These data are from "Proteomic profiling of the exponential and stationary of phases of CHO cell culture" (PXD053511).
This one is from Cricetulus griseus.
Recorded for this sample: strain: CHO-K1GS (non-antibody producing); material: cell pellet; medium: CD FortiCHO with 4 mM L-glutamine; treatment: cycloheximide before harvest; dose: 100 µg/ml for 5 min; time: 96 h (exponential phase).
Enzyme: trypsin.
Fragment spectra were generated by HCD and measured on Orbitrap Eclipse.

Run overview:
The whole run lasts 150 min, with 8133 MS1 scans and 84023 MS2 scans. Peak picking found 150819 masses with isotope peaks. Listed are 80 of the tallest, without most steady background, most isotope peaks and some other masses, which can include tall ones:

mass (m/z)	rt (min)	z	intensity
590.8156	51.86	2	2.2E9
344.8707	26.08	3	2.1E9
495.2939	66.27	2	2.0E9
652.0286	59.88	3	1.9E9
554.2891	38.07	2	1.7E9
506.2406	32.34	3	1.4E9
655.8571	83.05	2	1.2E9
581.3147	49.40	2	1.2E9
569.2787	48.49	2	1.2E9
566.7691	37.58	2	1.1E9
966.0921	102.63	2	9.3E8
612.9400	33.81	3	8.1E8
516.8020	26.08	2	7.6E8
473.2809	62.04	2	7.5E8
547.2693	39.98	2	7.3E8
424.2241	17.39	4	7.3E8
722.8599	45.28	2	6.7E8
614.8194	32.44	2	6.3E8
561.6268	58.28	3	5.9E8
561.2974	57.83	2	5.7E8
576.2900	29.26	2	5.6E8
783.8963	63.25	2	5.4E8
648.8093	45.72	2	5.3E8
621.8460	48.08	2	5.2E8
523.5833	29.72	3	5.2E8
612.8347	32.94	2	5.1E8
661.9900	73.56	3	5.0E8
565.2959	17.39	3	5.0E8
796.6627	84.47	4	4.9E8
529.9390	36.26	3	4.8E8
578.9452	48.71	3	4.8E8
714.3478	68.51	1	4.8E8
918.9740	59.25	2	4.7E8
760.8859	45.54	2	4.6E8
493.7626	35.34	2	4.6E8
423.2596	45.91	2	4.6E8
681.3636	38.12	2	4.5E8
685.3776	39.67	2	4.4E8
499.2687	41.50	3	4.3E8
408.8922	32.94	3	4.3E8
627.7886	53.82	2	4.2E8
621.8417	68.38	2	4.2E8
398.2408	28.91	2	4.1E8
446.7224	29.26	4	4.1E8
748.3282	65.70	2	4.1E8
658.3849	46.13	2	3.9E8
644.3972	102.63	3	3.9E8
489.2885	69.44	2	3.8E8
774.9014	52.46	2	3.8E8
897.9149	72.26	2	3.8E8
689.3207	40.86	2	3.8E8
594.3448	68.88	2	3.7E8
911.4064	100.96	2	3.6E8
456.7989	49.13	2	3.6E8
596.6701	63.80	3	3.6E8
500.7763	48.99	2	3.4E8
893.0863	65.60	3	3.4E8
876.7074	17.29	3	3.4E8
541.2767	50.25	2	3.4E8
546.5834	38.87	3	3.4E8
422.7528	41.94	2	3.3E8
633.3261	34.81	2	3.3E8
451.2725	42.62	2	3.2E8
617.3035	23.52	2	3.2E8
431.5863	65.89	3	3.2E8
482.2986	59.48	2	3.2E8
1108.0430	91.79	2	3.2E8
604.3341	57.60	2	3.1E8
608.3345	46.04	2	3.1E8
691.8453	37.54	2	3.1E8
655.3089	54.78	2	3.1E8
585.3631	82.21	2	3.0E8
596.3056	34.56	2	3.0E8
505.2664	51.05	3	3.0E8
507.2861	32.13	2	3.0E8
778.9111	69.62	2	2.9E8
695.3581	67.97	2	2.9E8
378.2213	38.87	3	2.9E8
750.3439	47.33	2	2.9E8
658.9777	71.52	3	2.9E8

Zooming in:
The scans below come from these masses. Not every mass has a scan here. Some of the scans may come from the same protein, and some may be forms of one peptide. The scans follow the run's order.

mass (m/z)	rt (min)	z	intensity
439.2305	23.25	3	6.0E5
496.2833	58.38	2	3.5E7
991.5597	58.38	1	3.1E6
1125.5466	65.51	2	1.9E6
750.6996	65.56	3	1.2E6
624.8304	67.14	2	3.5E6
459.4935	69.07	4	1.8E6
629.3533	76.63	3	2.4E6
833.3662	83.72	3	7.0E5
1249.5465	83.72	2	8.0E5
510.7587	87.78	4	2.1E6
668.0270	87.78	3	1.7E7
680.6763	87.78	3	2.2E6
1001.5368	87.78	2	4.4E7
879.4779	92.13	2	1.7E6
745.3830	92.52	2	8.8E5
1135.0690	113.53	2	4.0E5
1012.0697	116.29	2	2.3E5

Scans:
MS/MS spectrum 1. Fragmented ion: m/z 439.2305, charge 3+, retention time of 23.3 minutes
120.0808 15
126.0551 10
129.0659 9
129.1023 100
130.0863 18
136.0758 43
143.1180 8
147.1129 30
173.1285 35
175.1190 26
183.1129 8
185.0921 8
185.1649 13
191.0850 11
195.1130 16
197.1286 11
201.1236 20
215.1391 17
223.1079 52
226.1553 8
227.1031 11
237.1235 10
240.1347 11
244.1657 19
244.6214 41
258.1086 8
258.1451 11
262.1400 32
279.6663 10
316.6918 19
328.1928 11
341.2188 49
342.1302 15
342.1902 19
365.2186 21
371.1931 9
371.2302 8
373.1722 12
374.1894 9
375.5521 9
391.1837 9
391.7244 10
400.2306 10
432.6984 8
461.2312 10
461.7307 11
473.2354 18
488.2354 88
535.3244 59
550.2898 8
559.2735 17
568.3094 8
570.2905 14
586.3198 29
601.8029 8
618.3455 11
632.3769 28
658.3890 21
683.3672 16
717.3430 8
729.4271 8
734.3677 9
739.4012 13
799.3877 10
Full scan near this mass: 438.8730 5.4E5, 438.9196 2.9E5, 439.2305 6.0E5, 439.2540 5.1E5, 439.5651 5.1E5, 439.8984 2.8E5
Call: LKELN(deam)GTAPEDK, very likely
Identified fragments:
120.0808 15 ?
126.0551 10 ?
129.0659 9 ?
129.1023 100 y1-H2O
130.0863 18 y1-NH3
136.0758 43 ?
143.1180 8 ?
147.1129 30 y1
173.1285 35 ?
175.1190 26 ?
183.1129 8 ?
185.0921 8 ?
185.1649 13 ?
191.0850 11 ?
195.1130 16 ?
197.1286 11 ?
201.1236 20 ?
215.1391 17 ?
223.1079 52 ?
226.1553 8 ?
227.1031 11 ?
237.1235 10 ?
240.1347 11 ?
244.1657 19 ?
244.6214 41 y4 2+
258.1086 8 ?
258.1451 11 ?
262.1400 32 y2
279.6663 10 ?
316.6918 19 ?
328.1928 11 ?
341.2188 49 ?
342.1302 15 int. PED
342.1902 19 ?
365.2186 21 ?
371.1931 9 ?
371.2302 8 b3
373.1722 12 y3-H2O
374.1894 9 ?
375.5521 9 ?
391.1837 9 y3
391.7244 10 ?
400.2306 10 ?
432.6984 8 ?
461.2312 10 ?
461.7307 11 ?
473.2354 18 y9 2+
488.2354 88 y4
535.3244 59 ?
550.2898 8 ?
559.2735 17 y5
568.3094 8 ?
570.2905 14 ?
586.3198 29 ?
601.8029 8 y11 2+
618.3455 11 ?
632.3769 28 ?
658.3890 21 ?
683.3672 16 ?
717.3430 8 y7
729.4271 8 ?
734.3677 9 ?
739.4012 13 b7-H2O
799.3877 10 ?

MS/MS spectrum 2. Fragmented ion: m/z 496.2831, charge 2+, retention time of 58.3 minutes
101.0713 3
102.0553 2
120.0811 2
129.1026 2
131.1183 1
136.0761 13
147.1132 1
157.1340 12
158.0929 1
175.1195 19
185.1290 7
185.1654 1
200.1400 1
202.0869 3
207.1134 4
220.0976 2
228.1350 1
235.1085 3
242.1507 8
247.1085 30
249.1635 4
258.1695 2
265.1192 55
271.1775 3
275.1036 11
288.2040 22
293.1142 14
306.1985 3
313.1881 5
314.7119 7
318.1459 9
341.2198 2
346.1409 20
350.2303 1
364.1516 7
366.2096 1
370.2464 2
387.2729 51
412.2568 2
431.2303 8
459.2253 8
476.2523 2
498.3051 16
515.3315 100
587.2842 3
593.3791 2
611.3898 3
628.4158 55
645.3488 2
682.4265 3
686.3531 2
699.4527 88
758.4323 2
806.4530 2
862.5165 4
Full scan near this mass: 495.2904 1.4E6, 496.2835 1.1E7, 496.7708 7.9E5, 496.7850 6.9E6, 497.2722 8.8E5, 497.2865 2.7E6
Call: EYALQVLR, near certain
Identified fragments:
101.0713 3 Q immonium
102.0553 2 a1
120.0811 2 ?
129.1026 2 ?
131.1183 1 ?
136.0761 13 Y immonium
147.1132 1 ?
157.1340 12 int. AL-CO
158.0929 1 y1-NH3
175.1195 19 y1
185.1290 7 int. AL
185.1654 1 ?
200.1400 1 int. QV-CO
202.0869 3 ?
207.1134 4 int. YA-CO
220.0976 2 ?
228.1350 1 int. QV
235.1085 3 int. YA
242.1507 8 int. LQ
247.1085 30 ?
249.1635 4 ?
258.1695 2 y4 2+
265.1192 55 a2
271.1775 3 y2-NH3
275.1036 11 b2-H2O
288.2040 22 y2
293.1142 14 b2
306.1985 3 y5-NH3 2+
313.1881 5 int. ALQ
314.7119 7 y5 2+
318.1459 9 ?
341.2198 2 int. LQV
346.1409 20 b3-H2O
350.2303 1 y6 2+
364.1516 7 b3
366.2096 1 ?
370.2464 2 y3-NH3
387.2729 51 y3
412.2568 2 int. ALQV
431.2303 8 ?
459.2253 8 b4-H2O
476.2523 2 int. YALQ
498.3051 16 y4-NH3
515.3315 100 y4
587.2842 3 b5-H2O
593.3791 2 ?
611.3898 3 y5-NH3
628.4158 55 y5
645.3488 2 ?
682.4265 3 y6-NH3
686.3531 2 b6-H2O
699.4527 88 y6
758.4323 2 ?
806.4530 2 ?
862.5165 4 y7

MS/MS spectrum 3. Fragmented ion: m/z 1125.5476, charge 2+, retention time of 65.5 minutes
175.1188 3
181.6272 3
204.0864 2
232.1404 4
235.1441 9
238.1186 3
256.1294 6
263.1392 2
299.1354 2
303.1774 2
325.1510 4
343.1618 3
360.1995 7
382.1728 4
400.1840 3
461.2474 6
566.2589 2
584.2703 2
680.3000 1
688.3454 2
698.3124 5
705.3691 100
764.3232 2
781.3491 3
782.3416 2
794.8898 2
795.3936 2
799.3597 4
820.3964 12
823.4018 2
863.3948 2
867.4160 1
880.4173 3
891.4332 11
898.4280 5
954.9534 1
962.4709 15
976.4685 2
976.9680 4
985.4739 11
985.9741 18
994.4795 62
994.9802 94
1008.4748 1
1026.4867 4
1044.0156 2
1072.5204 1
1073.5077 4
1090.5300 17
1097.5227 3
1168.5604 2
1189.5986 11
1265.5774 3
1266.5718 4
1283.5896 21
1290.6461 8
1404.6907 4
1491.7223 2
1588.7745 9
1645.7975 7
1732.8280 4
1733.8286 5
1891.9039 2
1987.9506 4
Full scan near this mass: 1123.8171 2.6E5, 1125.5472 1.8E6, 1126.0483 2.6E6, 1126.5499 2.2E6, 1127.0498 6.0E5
Call: YVPGTSGPSNTVQAADPFTGAGR, near certain
Identified fragments:
175.1188 3 y1
181.6272 3 ?
204.0864 2 ?
232.1404 4 y2
235.1441 9 a2
238.1186 3 int. PGT-H2O
256.1294 6 int. PGT
263.1392 2 b2
299.1354 2 int. PSN
303.1774 2 y3
325.1510 4 ?
343.1618 3 int. PGTS
360.1995 7 y4
382.1728 4 ?
400.1840 3 int. PSNT
461.2474 6 y5
566.2589 2 ?
584.2703 2 ?
680.3000 1 ?
688.3454 2 y7-NH3
698.3124 5 ?
705.3691 100 y7
764.3232 2 ?
781.3491 3 ?
782.3416 2 ?
794.8898 2 y16 2+
795.3936 2 y16 2+ isotope
799.3597 4 ?
820.3964 12 y8
823.4018 2 y17 2+
863.3948 2 ?
867.4160 1 ?
880.4173 3 ?
891.4332 11 y9
898.4280 5 ?
954.9534 1 ?
962.4709 15 y10
976.4685 2 ?
976.9680 4 ?
985.4739 11 y21-H2O 2+
985.9741 18 y21-NH3 2+
994.4795 62 y21 2+
994.9802 94 y21 2+ isotope
1008.4748 1 ?
1026.4867 4 ?
1044.0156 2 y22 2+
1072.5204 1 y11-H2O
1073.5077 4 y11-NH3
1090.5300 17 y11
1097.5227 3 ?
1168.5604 2 ?
1189.5986 11 y12
1265.5774 3 ?
1266.5718 4 ?
1283.5896 21 ?
1290.6461 8 y13
1404.6907 4 y14
1491.7223 2 y15
1588.7745 9 y16
1645.7975 7 y17
1732.8280 4 y18
1733.8286 5 y18 isotope
1891.9039 2 ?
1987.9506 4 y21

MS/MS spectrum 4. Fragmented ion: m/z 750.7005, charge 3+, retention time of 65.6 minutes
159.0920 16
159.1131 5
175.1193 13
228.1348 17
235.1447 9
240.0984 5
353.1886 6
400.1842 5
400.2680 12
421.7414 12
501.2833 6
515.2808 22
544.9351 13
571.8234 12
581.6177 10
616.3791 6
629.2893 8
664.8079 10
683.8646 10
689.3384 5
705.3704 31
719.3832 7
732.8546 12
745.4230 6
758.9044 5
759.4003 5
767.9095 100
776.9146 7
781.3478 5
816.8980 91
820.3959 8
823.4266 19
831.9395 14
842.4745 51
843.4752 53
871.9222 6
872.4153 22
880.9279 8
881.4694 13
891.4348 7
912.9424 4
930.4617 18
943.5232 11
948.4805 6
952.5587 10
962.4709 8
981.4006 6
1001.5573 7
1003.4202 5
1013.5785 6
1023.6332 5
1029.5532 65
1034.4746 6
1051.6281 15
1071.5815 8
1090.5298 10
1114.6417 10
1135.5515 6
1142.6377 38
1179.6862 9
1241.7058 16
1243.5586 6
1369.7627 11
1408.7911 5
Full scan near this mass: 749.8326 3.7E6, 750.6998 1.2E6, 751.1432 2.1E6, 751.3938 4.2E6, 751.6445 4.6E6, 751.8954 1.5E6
The same neutral mass as scan 3, at another charge and at about the same time. Recurring here: scan 3's y1, y7, y8, y9, y10 and y11.
Call: YVPGTSGPSNTVQAADPFTGAGR, very likely
Identified fragments:
159.0920 16 ?
159.1131 5 ?
175.1193 13 y1
228.1348 17 ?
235.1447 9 a2
240.0984 5 ?
353.1886 6 y7 2+
400.1842 5 ?
400.2680 12 ?
421.7414 12 ?
501.2833 6 ?
515.2808 22 ?
544.9351 13 ?
571.8234 12 ?
581.6177 10 ?
616.3791 6 ?
629.2893 8 ?
664.8079 10 ?
683.8646 10 ?
689.3384 5 ?
705.3704 31 y7
719.3832 7 ?
732.8546 12 ?
745.4230 6 ?
758.9044 5 ?
759.4003 5 ?
767.9095 100 ?
776.9146 7 ?
781.3478 5 ?
816.8980 91 ?
820.3959 8 y8
823.4266 19 ?
831.9395 14 ?
842.4745 51 ?
843.4752 53 ?
871.9222 6 ?
872.4153 22 ?
880.9279 8 ?
881.4694 13 ?
891.4348 7 y9
912.9424 4 ?
930.4617 18 ?
943.5232 11 ?
948.4805 6 ?
952.5587 10 ?
962.4709 8 y10
981.4006 6 ?
1001.5573 7 ?
1003.4202 5 ?
1013.5785 6 ?
1023.6332 5 ?
1029.5532 65 ?
1034.4746 6 ?
1051.6281 15 ?
1071.5815 8 ?
1090.5298 10 y11
1114.6417 10 ?
1135.5515 6 ?
1142.6377 38 ?
1179.6862 9 ?
1241.7058 16 ?
1243.5586 6 ?
1369.7627 11 ?
1408.7911 5 ?
Apparently also in the isolation window: GAVLGRPTLSVQQTPEGSLLAR [z=3] - b3 228.1348, y6 616.3791, y7 745.4230, y8 842.4745, y9 943.5232, b10 952.5587, b11 1051.6281, y10 1071.5815, b12 1179.6862, b14 1408.7911

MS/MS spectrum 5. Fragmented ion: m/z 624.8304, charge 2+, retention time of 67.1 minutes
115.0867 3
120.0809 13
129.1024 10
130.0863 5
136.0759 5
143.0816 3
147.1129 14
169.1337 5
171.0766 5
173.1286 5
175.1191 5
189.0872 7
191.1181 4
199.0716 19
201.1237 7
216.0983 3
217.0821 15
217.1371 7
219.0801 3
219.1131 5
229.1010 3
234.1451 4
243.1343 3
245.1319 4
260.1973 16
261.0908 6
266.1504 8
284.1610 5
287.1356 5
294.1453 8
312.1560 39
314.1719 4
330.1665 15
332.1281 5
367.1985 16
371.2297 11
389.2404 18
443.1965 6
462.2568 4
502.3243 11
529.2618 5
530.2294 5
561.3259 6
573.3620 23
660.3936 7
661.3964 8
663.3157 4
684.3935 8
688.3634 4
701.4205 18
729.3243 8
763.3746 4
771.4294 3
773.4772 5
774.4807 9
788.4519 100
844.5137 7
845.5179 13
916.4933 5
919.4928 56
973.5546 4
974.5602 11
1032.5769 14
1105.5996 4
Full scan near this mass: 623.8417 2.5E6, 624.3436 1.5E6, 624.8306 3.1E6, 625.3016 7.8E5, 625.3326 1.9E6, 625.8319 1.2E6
Call: ESLMSQAIELK, near certain
Identified fragments:
115.0867 3 ?
120.0809 13 ?
129.1024 10 y1-H2O
130.0863 5 y1-NH3
136.0759 5 ?
143.0816 3 ?
147.1129 14 y1
169.1337 5 ?
171.0766 5 ?
173.1286 5 int. SL-CO
175.1191 5 ?
189.0872 7 a2
191.1181 4 ?
199.0716 19 b2-H2O
201.1237 7 int. SL
216.0983 3 int. SQ
217.0821 15 b2
217.1371 7 int. LM-CO
219.0801 3 int. MS
219.1131 5 ?
229.1010 3 ?
234.1451 4 ?
243.1343 3 int. IE
245.1319 4 int. LM
260.1973 16 y2
261.0908 6 ?
266.1504 8 ?
284.1610 5 ?
287.1356 5 int. SQA
294.1453 8 ?
312.1560 39 b3-H2O
314.1719 4 int. AIE
330.1665 15 b3
332.1281 5 ?
367.1985 16 ?
371.2297 11 y3-H2O
389.2404 18 y3
443.1965 6 b4-H2O
462.2568 4 ?
502.3243 11 y4
529.2618 5 ?
530.2294 5 b5-H2O
561.3259 6 ?
573.3620 23 y5
660.3936 7 ?
661.3964 8 ?
663.3157 4 ?
684.3935 8 y6-NH3
688.3634 4 ?
701.4205 18 y6
729.3243 8 b7-H2O
763.3746 4 ?
771.4294 3 y7-NH3
773.4772 5 ?
774.4807 9 ?
788.4519 100 y7
844.5137 7 ?
845.5179 13 ?
916.4933 5 ?
919.4928 56 y8
973.5546 4 ?
974.5602 11 ?
1032.5769 14 y9
1105.5996 4 ?

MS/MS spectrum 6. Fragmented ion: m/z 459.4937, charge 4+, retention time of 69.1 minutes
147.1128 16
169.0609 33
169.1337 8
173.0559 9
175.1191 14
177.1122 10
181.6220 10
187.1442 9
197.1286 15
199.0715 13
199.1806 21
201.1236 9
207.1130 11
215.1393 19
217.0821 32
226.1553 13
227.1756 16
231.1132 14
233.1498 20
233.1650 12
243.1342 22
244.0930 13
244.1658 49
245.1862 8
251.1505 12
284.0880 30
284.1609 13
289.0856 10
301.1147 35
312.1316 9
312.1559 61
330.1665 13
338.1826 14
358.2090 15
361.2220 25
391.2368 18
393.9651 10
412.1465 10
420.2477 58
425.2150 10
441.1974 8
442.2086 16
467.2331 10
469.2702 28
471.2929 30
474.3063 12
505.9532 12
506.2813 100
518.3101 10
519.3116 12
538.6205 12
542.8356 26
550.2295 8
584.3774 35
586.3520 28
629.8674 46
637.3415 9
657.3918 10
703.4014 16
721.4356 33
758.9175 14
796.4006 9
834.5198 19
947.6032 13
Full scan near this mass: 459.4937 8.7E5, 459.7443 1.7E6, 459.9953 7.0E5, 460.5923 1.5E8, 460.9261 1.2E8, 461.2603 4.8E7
Call: EGDQFSSHLIHLLNPK, near certain
Identified fragments:
147.1128 16 y1
169.0609 33 b2-H2O
169.1337 8 ?
173.0559 9 int. GD
175.1191 14 ?
177.1122 10 ?
181.6220 10 ?
187.1442 9 ?
197.1286 15 ?
199.0715 13 ?
199.1806 21 int. LI-CO
201.1236 9 ?
207.1130 11 ?
215.1393 19 ?
217.0821 32 ?
226.1553 13 y2-H2O
227.1756 16 int. LI
231.1132 14 ?
233.1498 20 ?
233.1650 12 ?
243.1342 22 ?
244.0930 13 int. DQ
244.1658 49 y2
245.1862 8 ?
251.1505 12 int. HL
284.0880 30 b3-H2O
284.1609 13 ?
289.0856 10 ?
301.1147 35 int. GDQ
312.1316 9 int. SSH
312.1559 61 ?
330.1665 13 ?
338.1826 14 int. SHL
358.2090 15 y3
361.2220 25 y6 2+
391.2368 18 y10 3+
393.9651 10 ?
412.1465 10 b4-H2O
420.2477 58 y11 3+
425.2150 10 int. SSHL
441.1974 8 ?
442.2086 16 ?
467.2331 10 ?
469.2702 28 y12 3+
471.2929 30 y4
474.3063 12 y8 2+
505.9532 12 ?
506.2813 100 ?
518.3101 10 ?
519.3116 12 ?
538.6205 12 ?
542.8356 26 y9 2+
550.2295 8 ?
584.3774 35 y5
586.3520 28 y10 2+
629.8674 46 y11 2+
637.3415 9 ?
657.3918 10 ?
703.4014 16 y12 2+
721.4356 33 y6
758.9175 14 y13-NH3 2+
796.4006 9 b14 2+
834.5198 19 y7
947.6032 13 y8

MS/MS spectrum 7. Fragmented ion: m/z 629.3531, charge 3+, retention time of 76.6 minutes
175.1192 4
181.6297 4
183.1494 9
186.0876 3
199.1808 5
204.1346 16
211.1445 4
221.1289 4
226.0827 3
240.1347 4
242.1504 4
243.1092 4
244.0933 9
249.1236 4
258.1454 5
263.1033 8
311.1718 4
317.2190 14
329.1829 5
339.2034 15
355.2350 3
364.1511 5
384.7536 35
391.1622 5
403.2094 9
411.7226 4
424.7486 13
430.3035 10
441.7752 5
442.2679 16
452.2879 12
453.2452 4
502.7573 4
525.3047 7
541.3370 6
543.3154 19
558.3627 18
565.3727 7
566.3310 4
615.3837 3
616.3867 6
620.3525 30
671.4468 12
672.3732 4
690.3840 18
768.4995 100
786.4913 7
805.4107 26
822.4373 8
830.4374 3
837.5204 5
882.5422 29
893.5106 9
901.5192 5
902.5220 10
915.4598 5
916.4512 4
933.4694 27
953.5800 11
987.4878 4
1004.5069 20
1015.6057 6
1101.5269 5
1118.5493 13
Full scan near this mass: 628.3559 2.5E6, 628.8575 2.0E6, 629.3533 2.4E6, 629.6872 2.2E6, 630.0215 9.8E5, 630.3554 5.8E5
Call: KEALTFDQANPIQILGK, near certain
Identified fragments:
175.1192 4 ?
181.6297 4 ?
183.1494 9 int. PI-CO
186.0876 3 int. AN
199.1808 5 ?
204.1346 16 y2
211.1445 4 int. PI
221.1289 4 int. TF-CO
226.0827 3 ?
240.1347 4 b2-H2O
242.1504 4 int. IQ
243.1092 4 ?
244.0933 9 int. DQ
249.1236 4 int. TF
258.1454 5 b2
263.1033 8 int. FD
311.1718 4 b3-H2O
317.2190 14 y3
329.1829 5 b3
339.2034 15 int. PIQ
355.2350 3 int. IQI
364.1511 5 int. TFD
384.7536 35 y7 2+
391.1622 5 int. FDQ
403.2094 9 b7 2+
411.7226 4 ?
424.7486 13 ?
430.3035 10 y4
441.7752 5 y8 2+
442.2679 16 b4
452.2879 12 int. PIQI
453.2452 4 int. NPIQ
502.7573 4 b9 2+
525.3047 7 b5-H2O
541.3370 6 y5-NH3
543.3154 19 b5
558.3627 18 y5
565.3727 7 int. PIQIL
566.3310 4 ?
615.3837 3 ?
616.3867 6 ?
620.3525 30 ?
671.4468 12 y6
672.3732 4 y12 2+
690.3840 18 b6
768.4995 100 y7
786.4913 7 ?
805.4107 26 b7
822.4373 8 ?
830.4374 3 ?
837.5204 5 ?
882.5422 29 y8
893.5106 9 ?
901.5192 5 ?
902.5220 10 ?
915.4598 5 b8-H2O
916.4512 4 b8-NH3
933.4694 27 b8
953.5800 11 y9
987.4878 4 b9-NH3
1004.5069 20 b9
1015.6057 6 ?
1101.5269 5 b10-NH3
1118.5493 13 b10

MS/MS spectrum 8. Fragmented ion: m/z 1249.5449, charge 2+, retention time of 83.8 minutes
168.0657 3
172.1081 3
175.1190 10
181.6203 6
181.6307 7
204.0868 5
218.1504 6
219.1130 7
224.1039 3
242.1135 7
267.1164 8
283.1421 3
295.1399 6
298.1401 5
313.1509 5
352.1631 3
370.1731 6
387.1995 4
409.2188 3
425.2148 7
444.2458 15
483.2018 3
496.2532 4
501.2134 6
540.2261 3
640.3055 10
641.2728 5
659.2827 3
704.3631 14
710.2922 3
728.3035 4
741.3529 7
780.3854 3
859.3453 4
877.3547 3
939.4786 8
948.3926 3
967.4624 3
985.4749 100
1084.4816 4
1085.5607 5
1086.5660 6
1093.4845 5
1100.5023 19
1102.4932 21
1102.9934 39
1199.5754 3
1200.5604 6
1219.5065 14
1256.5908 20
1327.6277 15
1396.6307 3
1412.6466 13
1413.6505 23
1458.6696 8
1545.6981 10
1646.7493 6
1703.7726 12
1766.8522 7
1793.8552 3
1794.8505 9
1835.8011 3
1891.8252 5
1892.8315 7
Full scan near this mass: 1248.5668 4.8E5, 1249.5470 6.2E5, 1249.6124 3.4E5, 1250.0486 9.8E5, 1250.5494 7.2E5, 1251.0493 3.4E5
Call: YMPGSAGMGTSMAGVDPFTGSSAYR, near certain
Identified fragments:
168.0657 3 ?
172.1081 3 ?
175.1190 10 y1
181.6203 6 ?
181.6307 7 ?
204.0868 5 ?
218.1504 6 ?
219.1130 7 ?
224.1039 3 int. PGS-H2O
242.1135 7 int. PGS
267.1164 8 a2
283.1421 3 ?
295.1399 6 ?
298.1401 5 ?
313.1509 5 int. PGSA
352.1631 3 ?
370.1731 6 int. PGSAG
387.1995 4 ?
409.2188 3 y3
425.2148 7 ?
444.2458 15 ?
483.2018 3 ?
496.2532 4 y4
501.2134 6 int. PGSAGM
540.2261 3 ?
640.3055 10 y6
641.2728 5 ?
659.2827 3 ?
704.3631 14 ?
710.2922 3 ?
728.3035 4 ?
741.3529 7 y7
780.3854 3 ?
859.3453 4 ?
877.3547 3 ?
939.4786 8 ?
948.3926 3 ?
967.4624 3 y9-H2O
985.4749 100 y9
1084.4816 4 ?
1085.5607 5 ?
1086.5660 6 ?
1093.4845 5 y23-H2O 2+
1100.5023 19 y10
1102.4932 21 y23 2+
1102.9934 39 y23 2+ isotope
1199.5754 3 y11
1200.5604 6 ?
1219.5065 14 ?
1256.5908 20 y12
1327.6277 15 y13
1396.6307 3 ?
1412.6466 13 ?
1413.6505 23 ?
1458.6696 8 y14
1545.6981 10 y15
1646.7493 6 y16
1703.7726 12 y17
1766.8522 7 ?
1793.8552 3 ?
1794.8505 9 ?
1835.8011 3 ?
1891.8252 5 y19
1892.8315 7 y19 isotope

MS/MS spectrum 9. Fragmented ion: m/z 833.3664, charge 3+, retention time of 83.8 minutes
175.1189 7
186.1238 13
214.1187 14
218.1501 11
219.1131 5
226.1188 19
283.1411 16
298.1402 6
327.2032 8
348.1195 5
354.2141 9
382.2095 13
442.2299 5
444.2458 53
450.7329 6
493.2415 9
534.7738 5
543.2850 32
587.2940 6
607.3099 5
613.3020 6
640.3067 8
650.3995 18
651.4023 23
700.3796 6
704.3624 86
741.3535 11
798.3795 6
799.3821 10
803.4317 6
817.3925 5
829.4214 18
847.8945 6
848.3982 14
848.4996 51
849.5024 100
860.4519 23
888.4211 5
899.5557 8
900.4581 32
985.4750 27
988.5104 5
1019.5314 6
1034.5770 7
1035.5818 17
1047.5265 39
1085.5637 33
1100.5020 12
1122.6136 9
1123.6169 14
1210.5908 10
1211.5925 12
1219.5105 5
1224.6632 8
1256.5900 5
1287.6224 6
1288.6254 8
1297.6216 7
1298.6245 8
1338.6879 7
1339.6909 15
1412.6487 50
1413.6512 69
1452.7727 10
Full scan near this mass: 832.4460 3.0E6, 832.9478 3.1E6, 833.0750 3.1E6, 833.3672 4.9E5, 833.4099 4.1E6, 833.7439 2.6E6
The same neutral mass as scan 8, in a different charge state and at about the same time. Recurring here: that scan's y1, y6, y7, y9, y10 and y12.
Call: YMPGSAGMGTSMAGVDPFTGSSAYR, very likely
Identified fragments:
175.1189 7 y1
186.1238 13 ?
214.1187 14 ?
218.1501 11 ?
219.1131 5 ?
226.1188 19 ?
283.1411 16 y5-H2O 2+
298.1402 6 ?
327.2032 8 ?
348.1195 5 ?
354.2141 9 ?
382.2095 13 ?
442.2299 5 ?
444.2458 53 ?
450.7329 6 ?
493.2415 9 y9 2+
534.7738 5 ?
543.2850 32 ?
587.2940 6 ?
607.3099 5 ?
613.3020 6 ?
640.3067 8 y6
650.3995 18 ?
651.4023 23 ?
700.3796 6 ?
704.3624 86 ?
741.3535 11 y7
798.3795 6 ?
799.3821 10 ?
803.4317 6 ?
817.3925 5 ?
829.4214 18 ?
847.8945 6 ?
848.3982 14 ?
848.4996 51 ?
849.5024 100 ?
860.4519 23 ?
888.4211 5 y8
899.5557 8 ?
900.4581 32 ?
985.4750 27 y9
988.5104 5 ?
1019.5314 6 ?
1034.5770 7 ?
1035.5818 17 ?
1047.5265 39 ?
1085.5637 33 ?
1100.5020 12 y10
1122.6136 9 ?
1123.6169 14 ?
1210.5908 10 ?
1211.5925 12 ?
1219.5105 5 ?
1224.6632 8 ?
1256.5900 5 y12
1287.6224 6 ?
1288.6254 8 ?
1297.6216 7 ?
1298.6245 8 ?
1338.6879 7 ?
1339.6909 15 ?
1412.6487 50 ?
1413.6512 69 ?
1452.7727 10 ?
Apparently also in the isolation window: RGPFELEAFYSDPQGVPYPEAK [z=3] - y2 218.1501, y4 444.2458, b5 587.2940, y5 607.3099, b6 700.3796, y6 704.3624, y7 803.4317, b7 829.4214, y8 860.4519, b8 900.4581, y9 988.5104, b9 1047.5265, y10 1085.5637, b10 1210.5908, y12 1287.6224, b11 1297.6216, b12 1412.6487

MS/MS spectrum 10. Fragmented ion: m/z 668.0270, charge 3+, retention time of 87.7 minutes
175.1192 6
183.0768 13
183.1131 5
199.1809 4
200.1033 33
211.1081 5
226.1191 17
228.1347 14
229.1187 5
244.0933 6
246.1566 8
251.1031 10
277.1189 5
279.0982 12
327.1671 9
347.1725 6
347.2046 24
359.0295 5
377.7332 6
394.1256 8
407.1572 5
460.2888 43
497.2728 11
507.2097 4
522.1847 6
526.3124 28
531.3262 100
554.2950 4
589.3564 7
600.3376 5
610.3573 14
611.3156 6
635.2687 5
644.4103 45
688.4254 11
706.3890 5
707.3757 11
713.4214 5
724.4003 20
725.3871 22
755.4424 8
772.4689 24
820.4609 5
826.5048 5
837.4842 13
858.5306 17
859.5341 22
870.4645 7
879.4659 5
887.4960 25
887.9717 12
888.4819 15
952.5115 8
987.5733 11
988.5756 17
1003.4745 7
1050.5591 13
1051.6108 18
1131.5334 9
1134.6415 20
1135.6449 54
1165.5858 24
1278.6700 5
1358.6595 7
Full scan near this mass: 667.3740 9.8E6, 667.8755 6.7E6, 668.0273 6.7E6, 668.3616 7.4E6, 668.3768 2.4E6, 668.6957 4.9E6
Call: LNPQTGLIDYDQLALTAR, near certain
Identified fragments:
175.1192 6 y1
183.0768 13 ?
183.1131 5 ?
199.1809 4 ?
200.1033 33 ?
211.1081 5 b2-NH3
226.1191 17 int. PQ
228.1347 14 b2
229.1187 5 int. ID
244.0933 6 int. DQ
246.1566 8 y2
251.1031 10 int. DY-CO
277.1189 5 ?
279.0982 12 int. DY
327.1671 9 int. PQT
347.1725 6 ?
347.2046 24 y3
359.0295 5 ?
377.7332 6 y7-H2O 2+
394.1256 8 int. DYD
407.1572 5 int. YDQ
460.2888 43 y4
497.2728 11 int. PQTGL
507.2097 4 int. IDYD
522.1847 6 int. DYDQ
526.3124 28 ?
531.3262 100 y5
554.2950 4 b5
589.3564 7 ?
600.3376 5 ?
610.3573 14 int. PQTGLI
611.3156 6 b6
635.2687 5 ?
644.4103 45 y6
688.4254 11 ?
706.3890 5 b7-H2O
707.3757 11 b7-NH3
713.4214 5 ?
724.4003 20 b7
725.3871 22 ?
755.4424 8 y7-NH3
772.4689 24 y7
820.4609 5 b8-NH3
826.5048 5 ?
837.4842 13 b8
858.5306 17 ?
859.5341 22 ?
870.4645 7 y8-NH3
879.4659 5 y16-NH3 2+
887.4960 25 y8
887.9717 12 y16 2+
888.4819 15 ?
952.5115 8 b9
987.5733 11 ?
988.5756 17 ?
1003.4745 7 ?
1050.5591 13 y9
1051.6108 18 ?
1131.5334 9 ?
1134.6415 20 ?
1135.6449 54 ?
1165.5858 24 y10
1278.6700 5 y11
1358.6595 7 b12
Apparently also in the isolation window: GLLPQLLGVAPEK [z=2] - y6 600.3376, y7 713.4214, y8 826.5048, y10 1051.6108

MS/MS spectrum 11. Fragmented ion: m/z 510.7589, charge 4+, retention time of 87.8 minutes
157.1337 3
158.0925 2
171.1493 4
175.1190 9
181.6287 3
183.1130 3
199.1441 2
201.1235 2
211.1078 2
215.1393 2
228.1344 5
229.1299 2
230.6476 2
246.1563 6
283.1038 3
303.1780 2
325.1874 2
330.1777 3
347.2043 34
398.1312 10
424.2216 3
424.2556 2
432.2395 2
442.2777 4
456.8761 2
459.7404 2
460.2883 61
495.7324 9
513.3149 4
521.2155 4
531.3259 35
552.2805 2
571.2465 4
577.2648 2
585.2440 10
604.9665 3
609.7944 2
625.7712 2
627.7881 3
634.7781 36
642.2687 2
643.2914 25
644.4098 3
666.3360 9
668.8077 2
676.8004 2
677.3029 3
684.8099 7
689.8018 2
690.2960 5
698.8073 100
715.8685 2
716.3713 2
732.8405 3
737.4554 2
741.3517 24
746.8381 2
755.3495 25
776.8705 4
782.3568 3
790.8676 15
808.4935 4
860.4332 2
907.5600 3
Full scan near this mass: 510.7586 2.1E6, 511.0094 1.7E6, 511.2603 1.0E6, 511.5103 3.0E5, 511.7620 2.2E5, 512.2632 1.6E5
Call: LNPQTGLIDYDQLALTAR with a calcium ion in place of two protons (+37.947 Da) (unlocalised), toss-up
Identified fragments:
157.1337 3 ?
158.0925 2 y1-NH3
171.1493 4 ?
175.1190 9 y1
181.6287 3 ?
183.1130 3 ?
199.1441 2 ?
201.1235 2 ?
211.1078 2 b2-NH3
215.1393 2 ?
228.1344 5 b2
229.1299 2 y2-NH3
230.6476 2 y4 2+
246.1563 6 y2
283.1038 3 ?
303.1780 2 ?
325.1874 2 b3
330.1777 3 y3-NH3
347.2043 34 y3
398.1312 10 ?
424.2216 3 ?
424.2556 2 ?
432.2395 2 ?
442.2777 4 y4-H2O
456.8761 2 ?
459.7404 2 ?
460.2883 61 y4
495.7324 9 ?
513.3149 4 y5-H2O
521.2155 4 ?
531.3259 35 y5
552.2805 2 ?
571.2465 4 ?
577.2648 2 ?
585.2440 10 ?
604.9665 3 ?
609.7944 2 ?
625.7712 2 ?
627.7881 3 ?
634.7781 36 ?
642.2687 2 ?
643.2914 25 ?
644.4098 3 y6
666.3360 9 ?
668.8077 2 ?
676.8004 2 ?
677.3029 3 ?
684.8099 7 ?
689.8018 2 ?
690.2960 5 ?
698.8073 100 ?
715.8685 2 ?
716.3713 2 ?
732.8405 3 ?
737.4554 2 ?
741.3517 24 ?
746.8381 2 ?
755.3495 25 ?
776.8705 4 ?
782.3568 3 ?
790.8676 15 ?
808.4935 4 ?
860.4332 2 ?
907.5600 3 ?

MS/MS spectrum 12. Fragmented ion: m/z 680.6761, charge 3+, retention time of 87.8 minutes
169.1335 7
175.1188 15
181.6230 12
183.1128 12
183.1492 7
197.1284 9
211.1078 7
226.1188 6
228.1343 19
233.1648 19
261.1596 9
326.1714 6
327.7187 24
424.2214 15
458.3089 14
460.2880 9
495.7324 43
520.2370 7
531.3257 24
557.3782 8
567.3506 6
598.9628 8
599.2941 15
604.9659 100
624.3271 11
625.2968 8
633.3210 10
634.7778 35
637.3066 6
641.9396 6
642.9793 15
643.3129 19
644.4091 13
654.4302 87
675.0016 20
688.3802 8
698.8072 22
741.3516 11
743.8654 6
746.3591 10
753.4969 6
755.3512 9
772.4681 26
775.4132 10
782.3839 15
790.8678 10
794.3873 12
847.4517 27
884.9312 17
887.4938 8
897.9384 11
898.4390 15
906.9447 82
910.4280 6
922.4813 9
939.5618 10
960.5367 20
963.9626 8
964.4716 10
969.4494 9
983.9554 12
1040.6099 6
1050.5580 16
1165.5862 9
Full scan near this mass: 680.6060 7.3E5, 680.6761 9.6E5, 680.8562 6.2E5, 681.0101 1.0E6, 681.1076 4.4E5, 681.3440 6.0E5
Relative to scan 10, the neutral mass is about 37.95 Da heavier. Shared peaks include scan 10's b2, y1, y4, y5, y6, y7, y8 and y9. Shifted by that mass, divided by the ion's charge: that scan's y16 2+ to 906.9447.
Call: LNPQTGLIDYDQLALTAR + a calcium ion in place of two protons (+37.947 Da) (site open), very likely
Identified fragments:
169.1335 7 ?
175.1188 15 y1
181.6230 12 ?
183.1128 12 ?
183.1492 7 ?
197.1284 9 ?
211.1078 7 b2-NH3
226.1188 6 ?
228.1343 19 b2
233.1648 19 ?
261.1596 9 ?
326.1714 6 ?
327.7187 24 ?
424.2214 15 ?
458.3089 14 ?
460.2880 9 y4
495.7324 43 ?
520.2370 7 int. YDQL
531.3257 24 y5
557.3782 8 ?
567.3506 6 ?
598.9628 8 ?
599.2941 15 ?
604.9659 100 y16 3+
624.3271 11 ?
625.2968 8 ?
633.3210 10 ?
634.7778 35 ?
637.3066 6 ?
641.9396 6 ?
642.9793 15 y17 3+
643.3129 19 y17 3+ isotope
644.4091 13 y6
654.4302 87 ?
675.0016 20 p-NH3 3+
688.3802 8 ?
698.8072 22 ?
741.3516 11 ?
743.8654 6 y13 2+
746.3591 10 ?
753.4969 6 ?
755.3512 9 ?
772.4681 26 y7
775.4132 10 ?
782.3839 15 ?
790.8678 10 ?
794.3873 12 y14 2+
847.4517 27 ?
884.9312 17 ?
887.4938 8 y8
897.9384 11 y16-H2O 2+
898.4390 15 y16-NH3 2+
906.9447 82 y16 2+
910.4280 6 ?
922.4813 9 ?
939.5618 10 ?
960.5367 20 ?
963.9626 8 y17 2+
964.4716 10 y17 2+ isotope
969.4494 9 ?
983.9554 12 ?
1040.6099 6 ?
1050.5580 16 y9
1165.5862 9 ?

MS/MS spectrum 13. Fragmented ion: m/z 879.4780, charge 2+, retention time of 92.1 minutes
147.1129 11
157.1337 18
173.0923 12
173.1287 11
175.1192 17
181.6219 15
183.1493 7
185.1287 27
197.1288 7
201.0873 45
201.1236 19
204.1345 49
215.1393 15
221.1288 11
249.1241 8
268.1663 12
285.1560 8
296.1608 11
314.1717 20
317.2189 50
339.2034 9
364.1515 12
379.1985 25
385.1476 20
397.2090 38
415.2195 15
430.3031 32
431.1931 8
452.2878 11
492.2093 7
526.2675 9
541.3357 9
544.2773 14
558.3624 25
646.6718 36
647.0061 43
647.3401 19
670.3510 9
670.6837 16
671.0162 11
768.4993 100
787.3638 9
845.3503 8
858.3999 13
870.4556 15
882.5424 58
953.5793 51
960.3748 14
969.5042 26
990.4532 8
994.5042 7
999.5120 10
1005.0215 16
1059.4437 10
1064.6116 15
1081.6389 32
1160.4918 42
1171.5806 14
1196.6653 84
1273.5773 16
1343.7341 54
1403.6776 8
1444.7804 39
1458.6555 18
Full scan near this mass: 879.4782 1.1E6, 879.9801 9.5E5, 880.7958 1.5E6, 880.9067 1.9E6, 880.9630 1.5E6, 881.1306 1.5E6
Compared with scan 7, the neutral mass is about 128.10 Da lighter. The peaks in common include that scan's y2, y3, y4, y5, y7, y8 and y9. Moved by the same mass: that scan's b3 to 201.0873 (b2 here), b4 to 314.1717 (b3 here), b5 to 415.2195 (b4 here), b10 to 990.4532 (b9 here).
Call: EALTFDQANPIQILGK, near certain
Identified fragments:
147.1129 11 y1
157.1337 18 int. AL-CO
173.0923 12 a2
173.1287 11 ?
175.1192 17 ?
181.6219 15 ?
183.1493 7 ?
185.1287 27 int. AL
197.1288 7 int. LT-H2O
201.0873 45 b2
201.1236 19 ?
204.1345 49 y2
215.1393 15 int. LT
221.1288 11 int. TF-CO
249.1241 8 int. TF
268.1663 12 ?
285.1560 8 ?
296.1608 11 b3-H2O
314.1717 20 b3
317.2189 50 y3
339.2034 9 int. PIQ
364.1515 12 int. TFD
379.1985 25 ?
385.1476 20 ?
397.2090 38 b4-H2O
415.2195 15 b4
430.3031 32 y4
431.1931 8 ?
452.2878 11 int. PIQI
492.2093 7 int. TFDQ
526.2675 9 ?
541.3357 9 y5-NH3
544.2773 14 b5-H2O
558.3624 25 y5
646.6718 36 ?
647.0061 43 ?
647.3401 19 ?
670.3510 9 ?
670.6837 16 ?
671.0162 11 ?
768.4993 100 y7
787.3638 9 b7-H2O
845.3503 8 ?
858.3999 13 b8-H2O
870.4556 15 ?
882.5424 58 y8
953.5793 51 y9
960.3748 14 ?
969.5042 26 ?
990.4532 8 b9
994.5042 7 ?
999.5120 10 ?
1005.0215 16 ?
1059.4437 10 ?
1064.6116 15 y10-NH3
1081.6389 32 y10
1160.4918 42 ?
1171.5806 14 ?
1196.6653 84 y11
1273.5773 16 ?
1343.7341 54 y12
1403.6776 8 ?
1444.7804 39 y13
1458.6555 18 ?

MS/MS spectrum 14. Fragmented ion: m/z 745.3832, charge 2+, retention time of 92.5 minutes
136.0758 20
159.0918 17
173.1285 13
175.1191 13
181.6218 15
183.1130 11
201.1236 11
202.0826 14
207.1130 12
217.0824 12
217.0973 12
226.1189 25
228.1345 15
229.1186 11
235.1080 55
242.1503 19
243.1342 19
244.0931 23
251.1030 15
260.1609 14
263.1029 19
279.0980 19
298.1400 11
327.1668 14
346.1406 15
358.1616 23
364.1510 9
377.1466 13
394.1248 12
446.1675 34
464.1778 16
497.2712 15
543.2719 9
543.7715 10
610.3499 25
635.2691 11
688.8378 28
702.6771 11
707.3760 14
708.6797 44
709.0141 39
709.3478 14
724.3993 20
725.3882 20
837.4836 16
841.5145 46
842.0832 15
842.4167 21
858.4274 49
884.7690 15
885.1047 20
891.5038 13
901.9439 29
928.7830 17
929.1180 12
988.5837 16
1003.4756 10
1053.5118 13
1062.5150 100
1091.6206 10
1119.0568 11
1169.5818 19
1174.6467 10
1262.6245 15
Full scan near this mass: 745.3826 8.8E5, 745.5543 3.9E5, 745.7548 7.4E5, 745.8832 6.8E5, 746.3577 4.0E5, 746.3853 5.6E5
Compared with scan 10, this peptide measures about 512.31 Da lighter. The peaks in common include scan 10's b2, b7 and b8. Moved by the same mass: that scan's y7 to 260.1609 (y2 here).
Call: LNPQTGLIDYDQL, likely
Identified fragments:
136.0758 20 Y immonium
159.0918 17 ?
173.1285 13 ?
175.1191 13 ?
181.6218 15 ?
183.1130 11 ?
201.1236 11 ?
202.0826 14 ?
207.1130 12 ?
217.0824 12 ?
217.0973 12 ?
226.1189 25 ?
228.1345 15 b2
229.1186 11 ?
235.1080 55 ?
242.1503 19 y2-H2O
243.1342 19 y2-NH3
244.0931 23 ?
251.1030 15 ?
260.1609 14 y2
263.1029 19 ?
279.0980 19 ?
298.1400 11 ?
327.1668 14 ?
346.1406 15 ?
358.1616 23 y3-NH3
364.1510 9 ?
377.1466 13 ?
394.1248 12 ?
446.1675 34 ?
464.1778 16 ?
497.2712 15 ?
543.2719 9 ?
543.7715 10 ?
610.3499 25 ?
635.2691 11 y5-H2O
688.8378 28 ?
702.6771 11 ?
707.3760 14 b7-NH3
708.6797 44 ?
709.0141 39 ?
709.3478 14 ?
724.3993 20 b7
725.3882 20 ?
837.4836 16 b8
841.5145 46 ?
842.0832 15 ?
842.4167 21 ?
858.4274 49 ?
884.7690 15 ?
885.1047 20 ?
891.5038 13 ?
901.9439 29 ?
928.7830 17 ?
929.1180 12 ?
988.5837 16 ?
1003.4756 10 ?
1053.5118 13 ?
1062.5150 100 ?
1091.6206 10 ?
1119.0568 11 ?
1169.5818 19 ?
1174.6467 10 ?
1262.6245 15 y11

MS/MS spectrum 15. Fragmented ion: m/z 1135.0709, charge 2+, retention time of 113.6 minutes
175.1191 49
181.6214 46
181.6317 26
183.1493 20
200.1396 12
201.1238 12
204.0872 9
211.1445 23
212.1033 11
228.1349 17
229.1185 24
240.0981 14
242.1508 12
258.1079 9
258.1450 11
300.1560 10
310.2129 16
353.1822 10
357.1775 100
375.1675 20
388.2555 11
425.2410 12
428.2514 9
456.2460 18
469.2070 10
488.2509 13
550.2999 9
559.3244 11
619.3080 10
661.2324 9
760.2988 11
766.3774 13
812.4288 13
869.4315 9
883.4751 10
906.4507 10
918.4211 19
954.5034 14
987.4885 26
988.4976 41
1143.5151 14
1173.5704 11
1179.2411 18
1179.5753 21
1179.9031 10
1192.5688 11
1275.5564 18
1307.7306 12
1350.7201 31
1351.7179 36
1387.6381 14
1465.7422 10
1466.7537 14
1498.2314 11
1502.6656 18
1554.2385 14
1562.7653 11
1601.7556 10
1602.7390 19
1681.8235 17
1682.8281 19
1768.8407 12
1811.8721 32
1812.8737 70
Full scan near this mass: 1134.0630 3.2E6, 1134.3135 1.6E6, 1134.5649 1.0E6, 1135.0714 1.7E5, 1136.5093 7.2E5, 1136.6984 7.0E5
Call: LPYNVSEDPWLAAYNFLQK selected as M+1, near certain
Identified fragments:
175.1191 49 ?
181.6214 46 ?
181.6317 26 ?
183.1493 20 a2
200.1396 12 ?
201.1238 12 ?
204.0872 9 ?
211.1445 23 b2
212.1033 11 ?
228.1349 17 ?
229.1185 24 ?
240.0981 14 ?
242.1508 12 ?
258.1079 9 ?
258.1450 11 y2-NH3
300.1560 10 ?
310.2129 16 ?
353.1822 10 ?
357.1775 100 ?
375.1675 20 ?
388.2555 11 y3
425.2410 12 ?
428.2514 9 ?
456.2460 18 ?
469.2070 10 ?
488.2509 13 b4
550.2999 9 ?
559.3244 11 ?
619.3080 10 ?
661.2324 9 ?
760.2988 11 ?
766.3774 13 ?
812.4288 13 y6
869.4315 9 ?
883.4751 10 y7
906.4507 10 ?
918.4211 19 b8
954.5034 14 y8
987.4885 26 ?
988.4976 41 ?
1143.5151 14 ?
1173.5704 11 ?
1179.2411 18 ?
1179.5753 21 ?
1179.9031 10 ?
1192.5688 11 ?
1275.5564 18 ?
1307.7306 12 ?
1350.7201 31 y11
1351.7179 36 y11 isotope
1387.6381 14 ?
1465.7422 10 y12
1466.7537 14 y12 isotope
1498.2314 11 ?
1502.6656 18 ?
1554.2385 14 ?
1562.7653 11 ?
1601.7556 10 b14-H2O
1602.7390 19 b14-NH3
1681.8235 17 y14
1682.8281 19 y14 isotope
1768.8407 12 ?
1811.8721 32 ?
1812.8737 70 ?

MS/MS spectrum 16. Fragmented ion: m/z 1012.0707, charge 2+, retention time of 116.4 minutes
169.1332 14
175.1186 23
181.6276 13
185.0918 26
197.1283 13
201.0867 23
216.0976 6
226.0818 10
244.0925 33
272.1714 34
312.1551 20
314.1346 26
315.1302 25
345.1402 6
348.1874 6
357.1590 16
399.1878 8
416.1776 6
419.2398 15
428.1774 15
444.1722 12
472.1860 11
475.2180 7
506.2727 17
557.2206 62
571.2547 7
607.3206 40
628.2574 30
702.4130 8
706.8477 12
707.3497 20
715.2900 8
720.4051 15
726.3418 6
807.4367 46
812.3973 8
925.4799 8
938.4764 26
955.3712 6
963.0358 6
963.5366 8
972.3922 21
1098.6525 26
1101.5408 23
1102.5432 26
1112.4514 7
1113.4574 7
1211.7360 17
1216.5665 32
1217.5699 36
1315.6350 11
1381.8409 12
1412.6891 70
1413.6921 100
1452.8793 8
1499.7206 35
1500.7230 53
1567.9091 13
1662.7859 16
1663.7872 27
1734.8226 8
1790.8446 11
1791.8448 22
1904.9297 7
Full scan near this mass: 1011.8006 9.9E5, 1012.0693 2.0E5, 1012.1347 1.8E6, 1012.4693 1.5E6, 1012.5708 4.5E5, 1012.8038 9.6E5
Call: VPC(cam)VDAGLISPLVQLLNSK, very likely
Identified fragments:
169.1332 14 a2
175.1186 23 ?
181.6276 13 ?
185.0918 26 ?
197.1283 13 b2
201.0867 23 ?
216.0976 6 ?
226.0818 10 ?
244.0925 33 ?
272.1714 34 ?
312.1551 20 ?
314.1346 26 ?
315.1302 25 ?
345.1402 6 ?
348.1874 6 y3
357.1590 16 b3
399.1878 8 ?
416.1776 6 ?
419.2398 15 ?
428.1774 15 ?
444.1722 12 ?
472.1860 11 ?
475.2180 7 ?
506.2727 17 ?
557.2206 62 ?
571.2547 7 b5
607.3206 40 ?
628.2574 30 ?
702.4130 8 y6
706.8477 12 ?
707.3497 20 ?
715.2900 8 ?
720.4051 15 ?
726.3418 6 ?
807.4367 46 ?
812.3973 8 b8
925.4799 8 b9
938.4764 26 ?
955.3712 6 ?
963.0358 6 ?
963.5366 8 ?
972.3922 21 ?
1098.6525 26 y10
1101.5408 23 ?
1102.5432 26 ?
1112.4514 7 ?
1113.4574 7 ?
1211.7360 17 y11
1216.5665 32 ?
1217.5699 36 ?
1315.6350 11 ?
1381.8409 12 y13
1412.6891 70 ?
1413.6921 100 ?
1452.8793 8 y14
1499.7206 35 ?
1500.7230 53 ?
1567.9091 13 y15
1662.7859 16 ?
1663.7872 27 ?
1734.8226 8 ?
1790.8446 11 ?
1791.8448 22 ?
1904.9297 7 ?

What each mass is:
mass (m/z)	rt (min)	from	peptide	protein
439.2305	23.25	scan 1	LKELN(deam)GTAPEDK	Plaa
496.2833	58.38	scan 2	EYALQVLR	Shmt2
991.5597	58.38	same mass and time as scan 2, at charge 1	EYALQVLR	Shmt2
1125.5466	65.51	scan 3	YVPGTSGPSNTVQAADPFTGAGR	Plaa
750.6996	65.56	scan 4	YVPGTSGPSNTVQAADPFTGAGR	Plaa
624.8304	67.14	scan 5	ESLMSQAIELK	Plaa
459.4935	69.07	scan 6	EGDQFSSHLIHLLNPK	Plaa
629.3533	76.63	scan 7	KEALTFDQANPIQILGK	Plaa
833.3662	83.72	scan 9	YMPGSAGMGTSMAGVDPFTGSSAYR	Plaa
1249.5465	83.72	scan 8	YMPGSAGMGTSMAGVDPFTGSSAYR	Plaa
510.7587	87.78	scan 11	LNPQTGLIDYDQLALTAR + a calcium ion in place of two protons (+37.947 Da) (site open) (only a guess)	Shmt2, if the peptide is right
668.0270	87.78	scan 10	LNPQTGLIDYDQLALTAR	Shmt2
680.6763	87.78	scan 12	LNPQTGLIDYDQLALTAR plus a calcium ion in place of two protons (+37.947 Da), site not determined	Shmt2
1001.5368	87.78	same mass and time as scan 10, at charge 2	LNPQTGLIDYDQLALTAR	Shmt2
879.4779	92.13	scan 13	EALTFDQANPIQILGK	Plaa
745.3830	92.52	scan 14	LNPQTGLIDYDQL (uncertain)	Shmt2, if the peptide is right
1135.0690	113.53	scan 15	LPYNVSEDPWLAAYNFLQK selected as M+1	Plaa
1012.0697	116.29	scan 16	VPC(cam)VDAGLISPLVQLLNSK	Rap1gds1

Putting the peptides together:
- Scans 1, 3, 4, 5, 6, 7, 8, 9, 13 and 15: 8 peptides of Phospholipase A-2-activating protein (Plaa, G3HH63). These scans cover residues 418-436, 477-524, 538-566, 635-650 and 681-691 of its 795 residues.
- Scans 2, 10 and 12: 2 peptides of Serine hydroxymethyltransferase (Shmt2, G3HW36). These scans cover residues 197-214 and 349-356 of its 504 residues. Scans 11 and 14 may belong here too.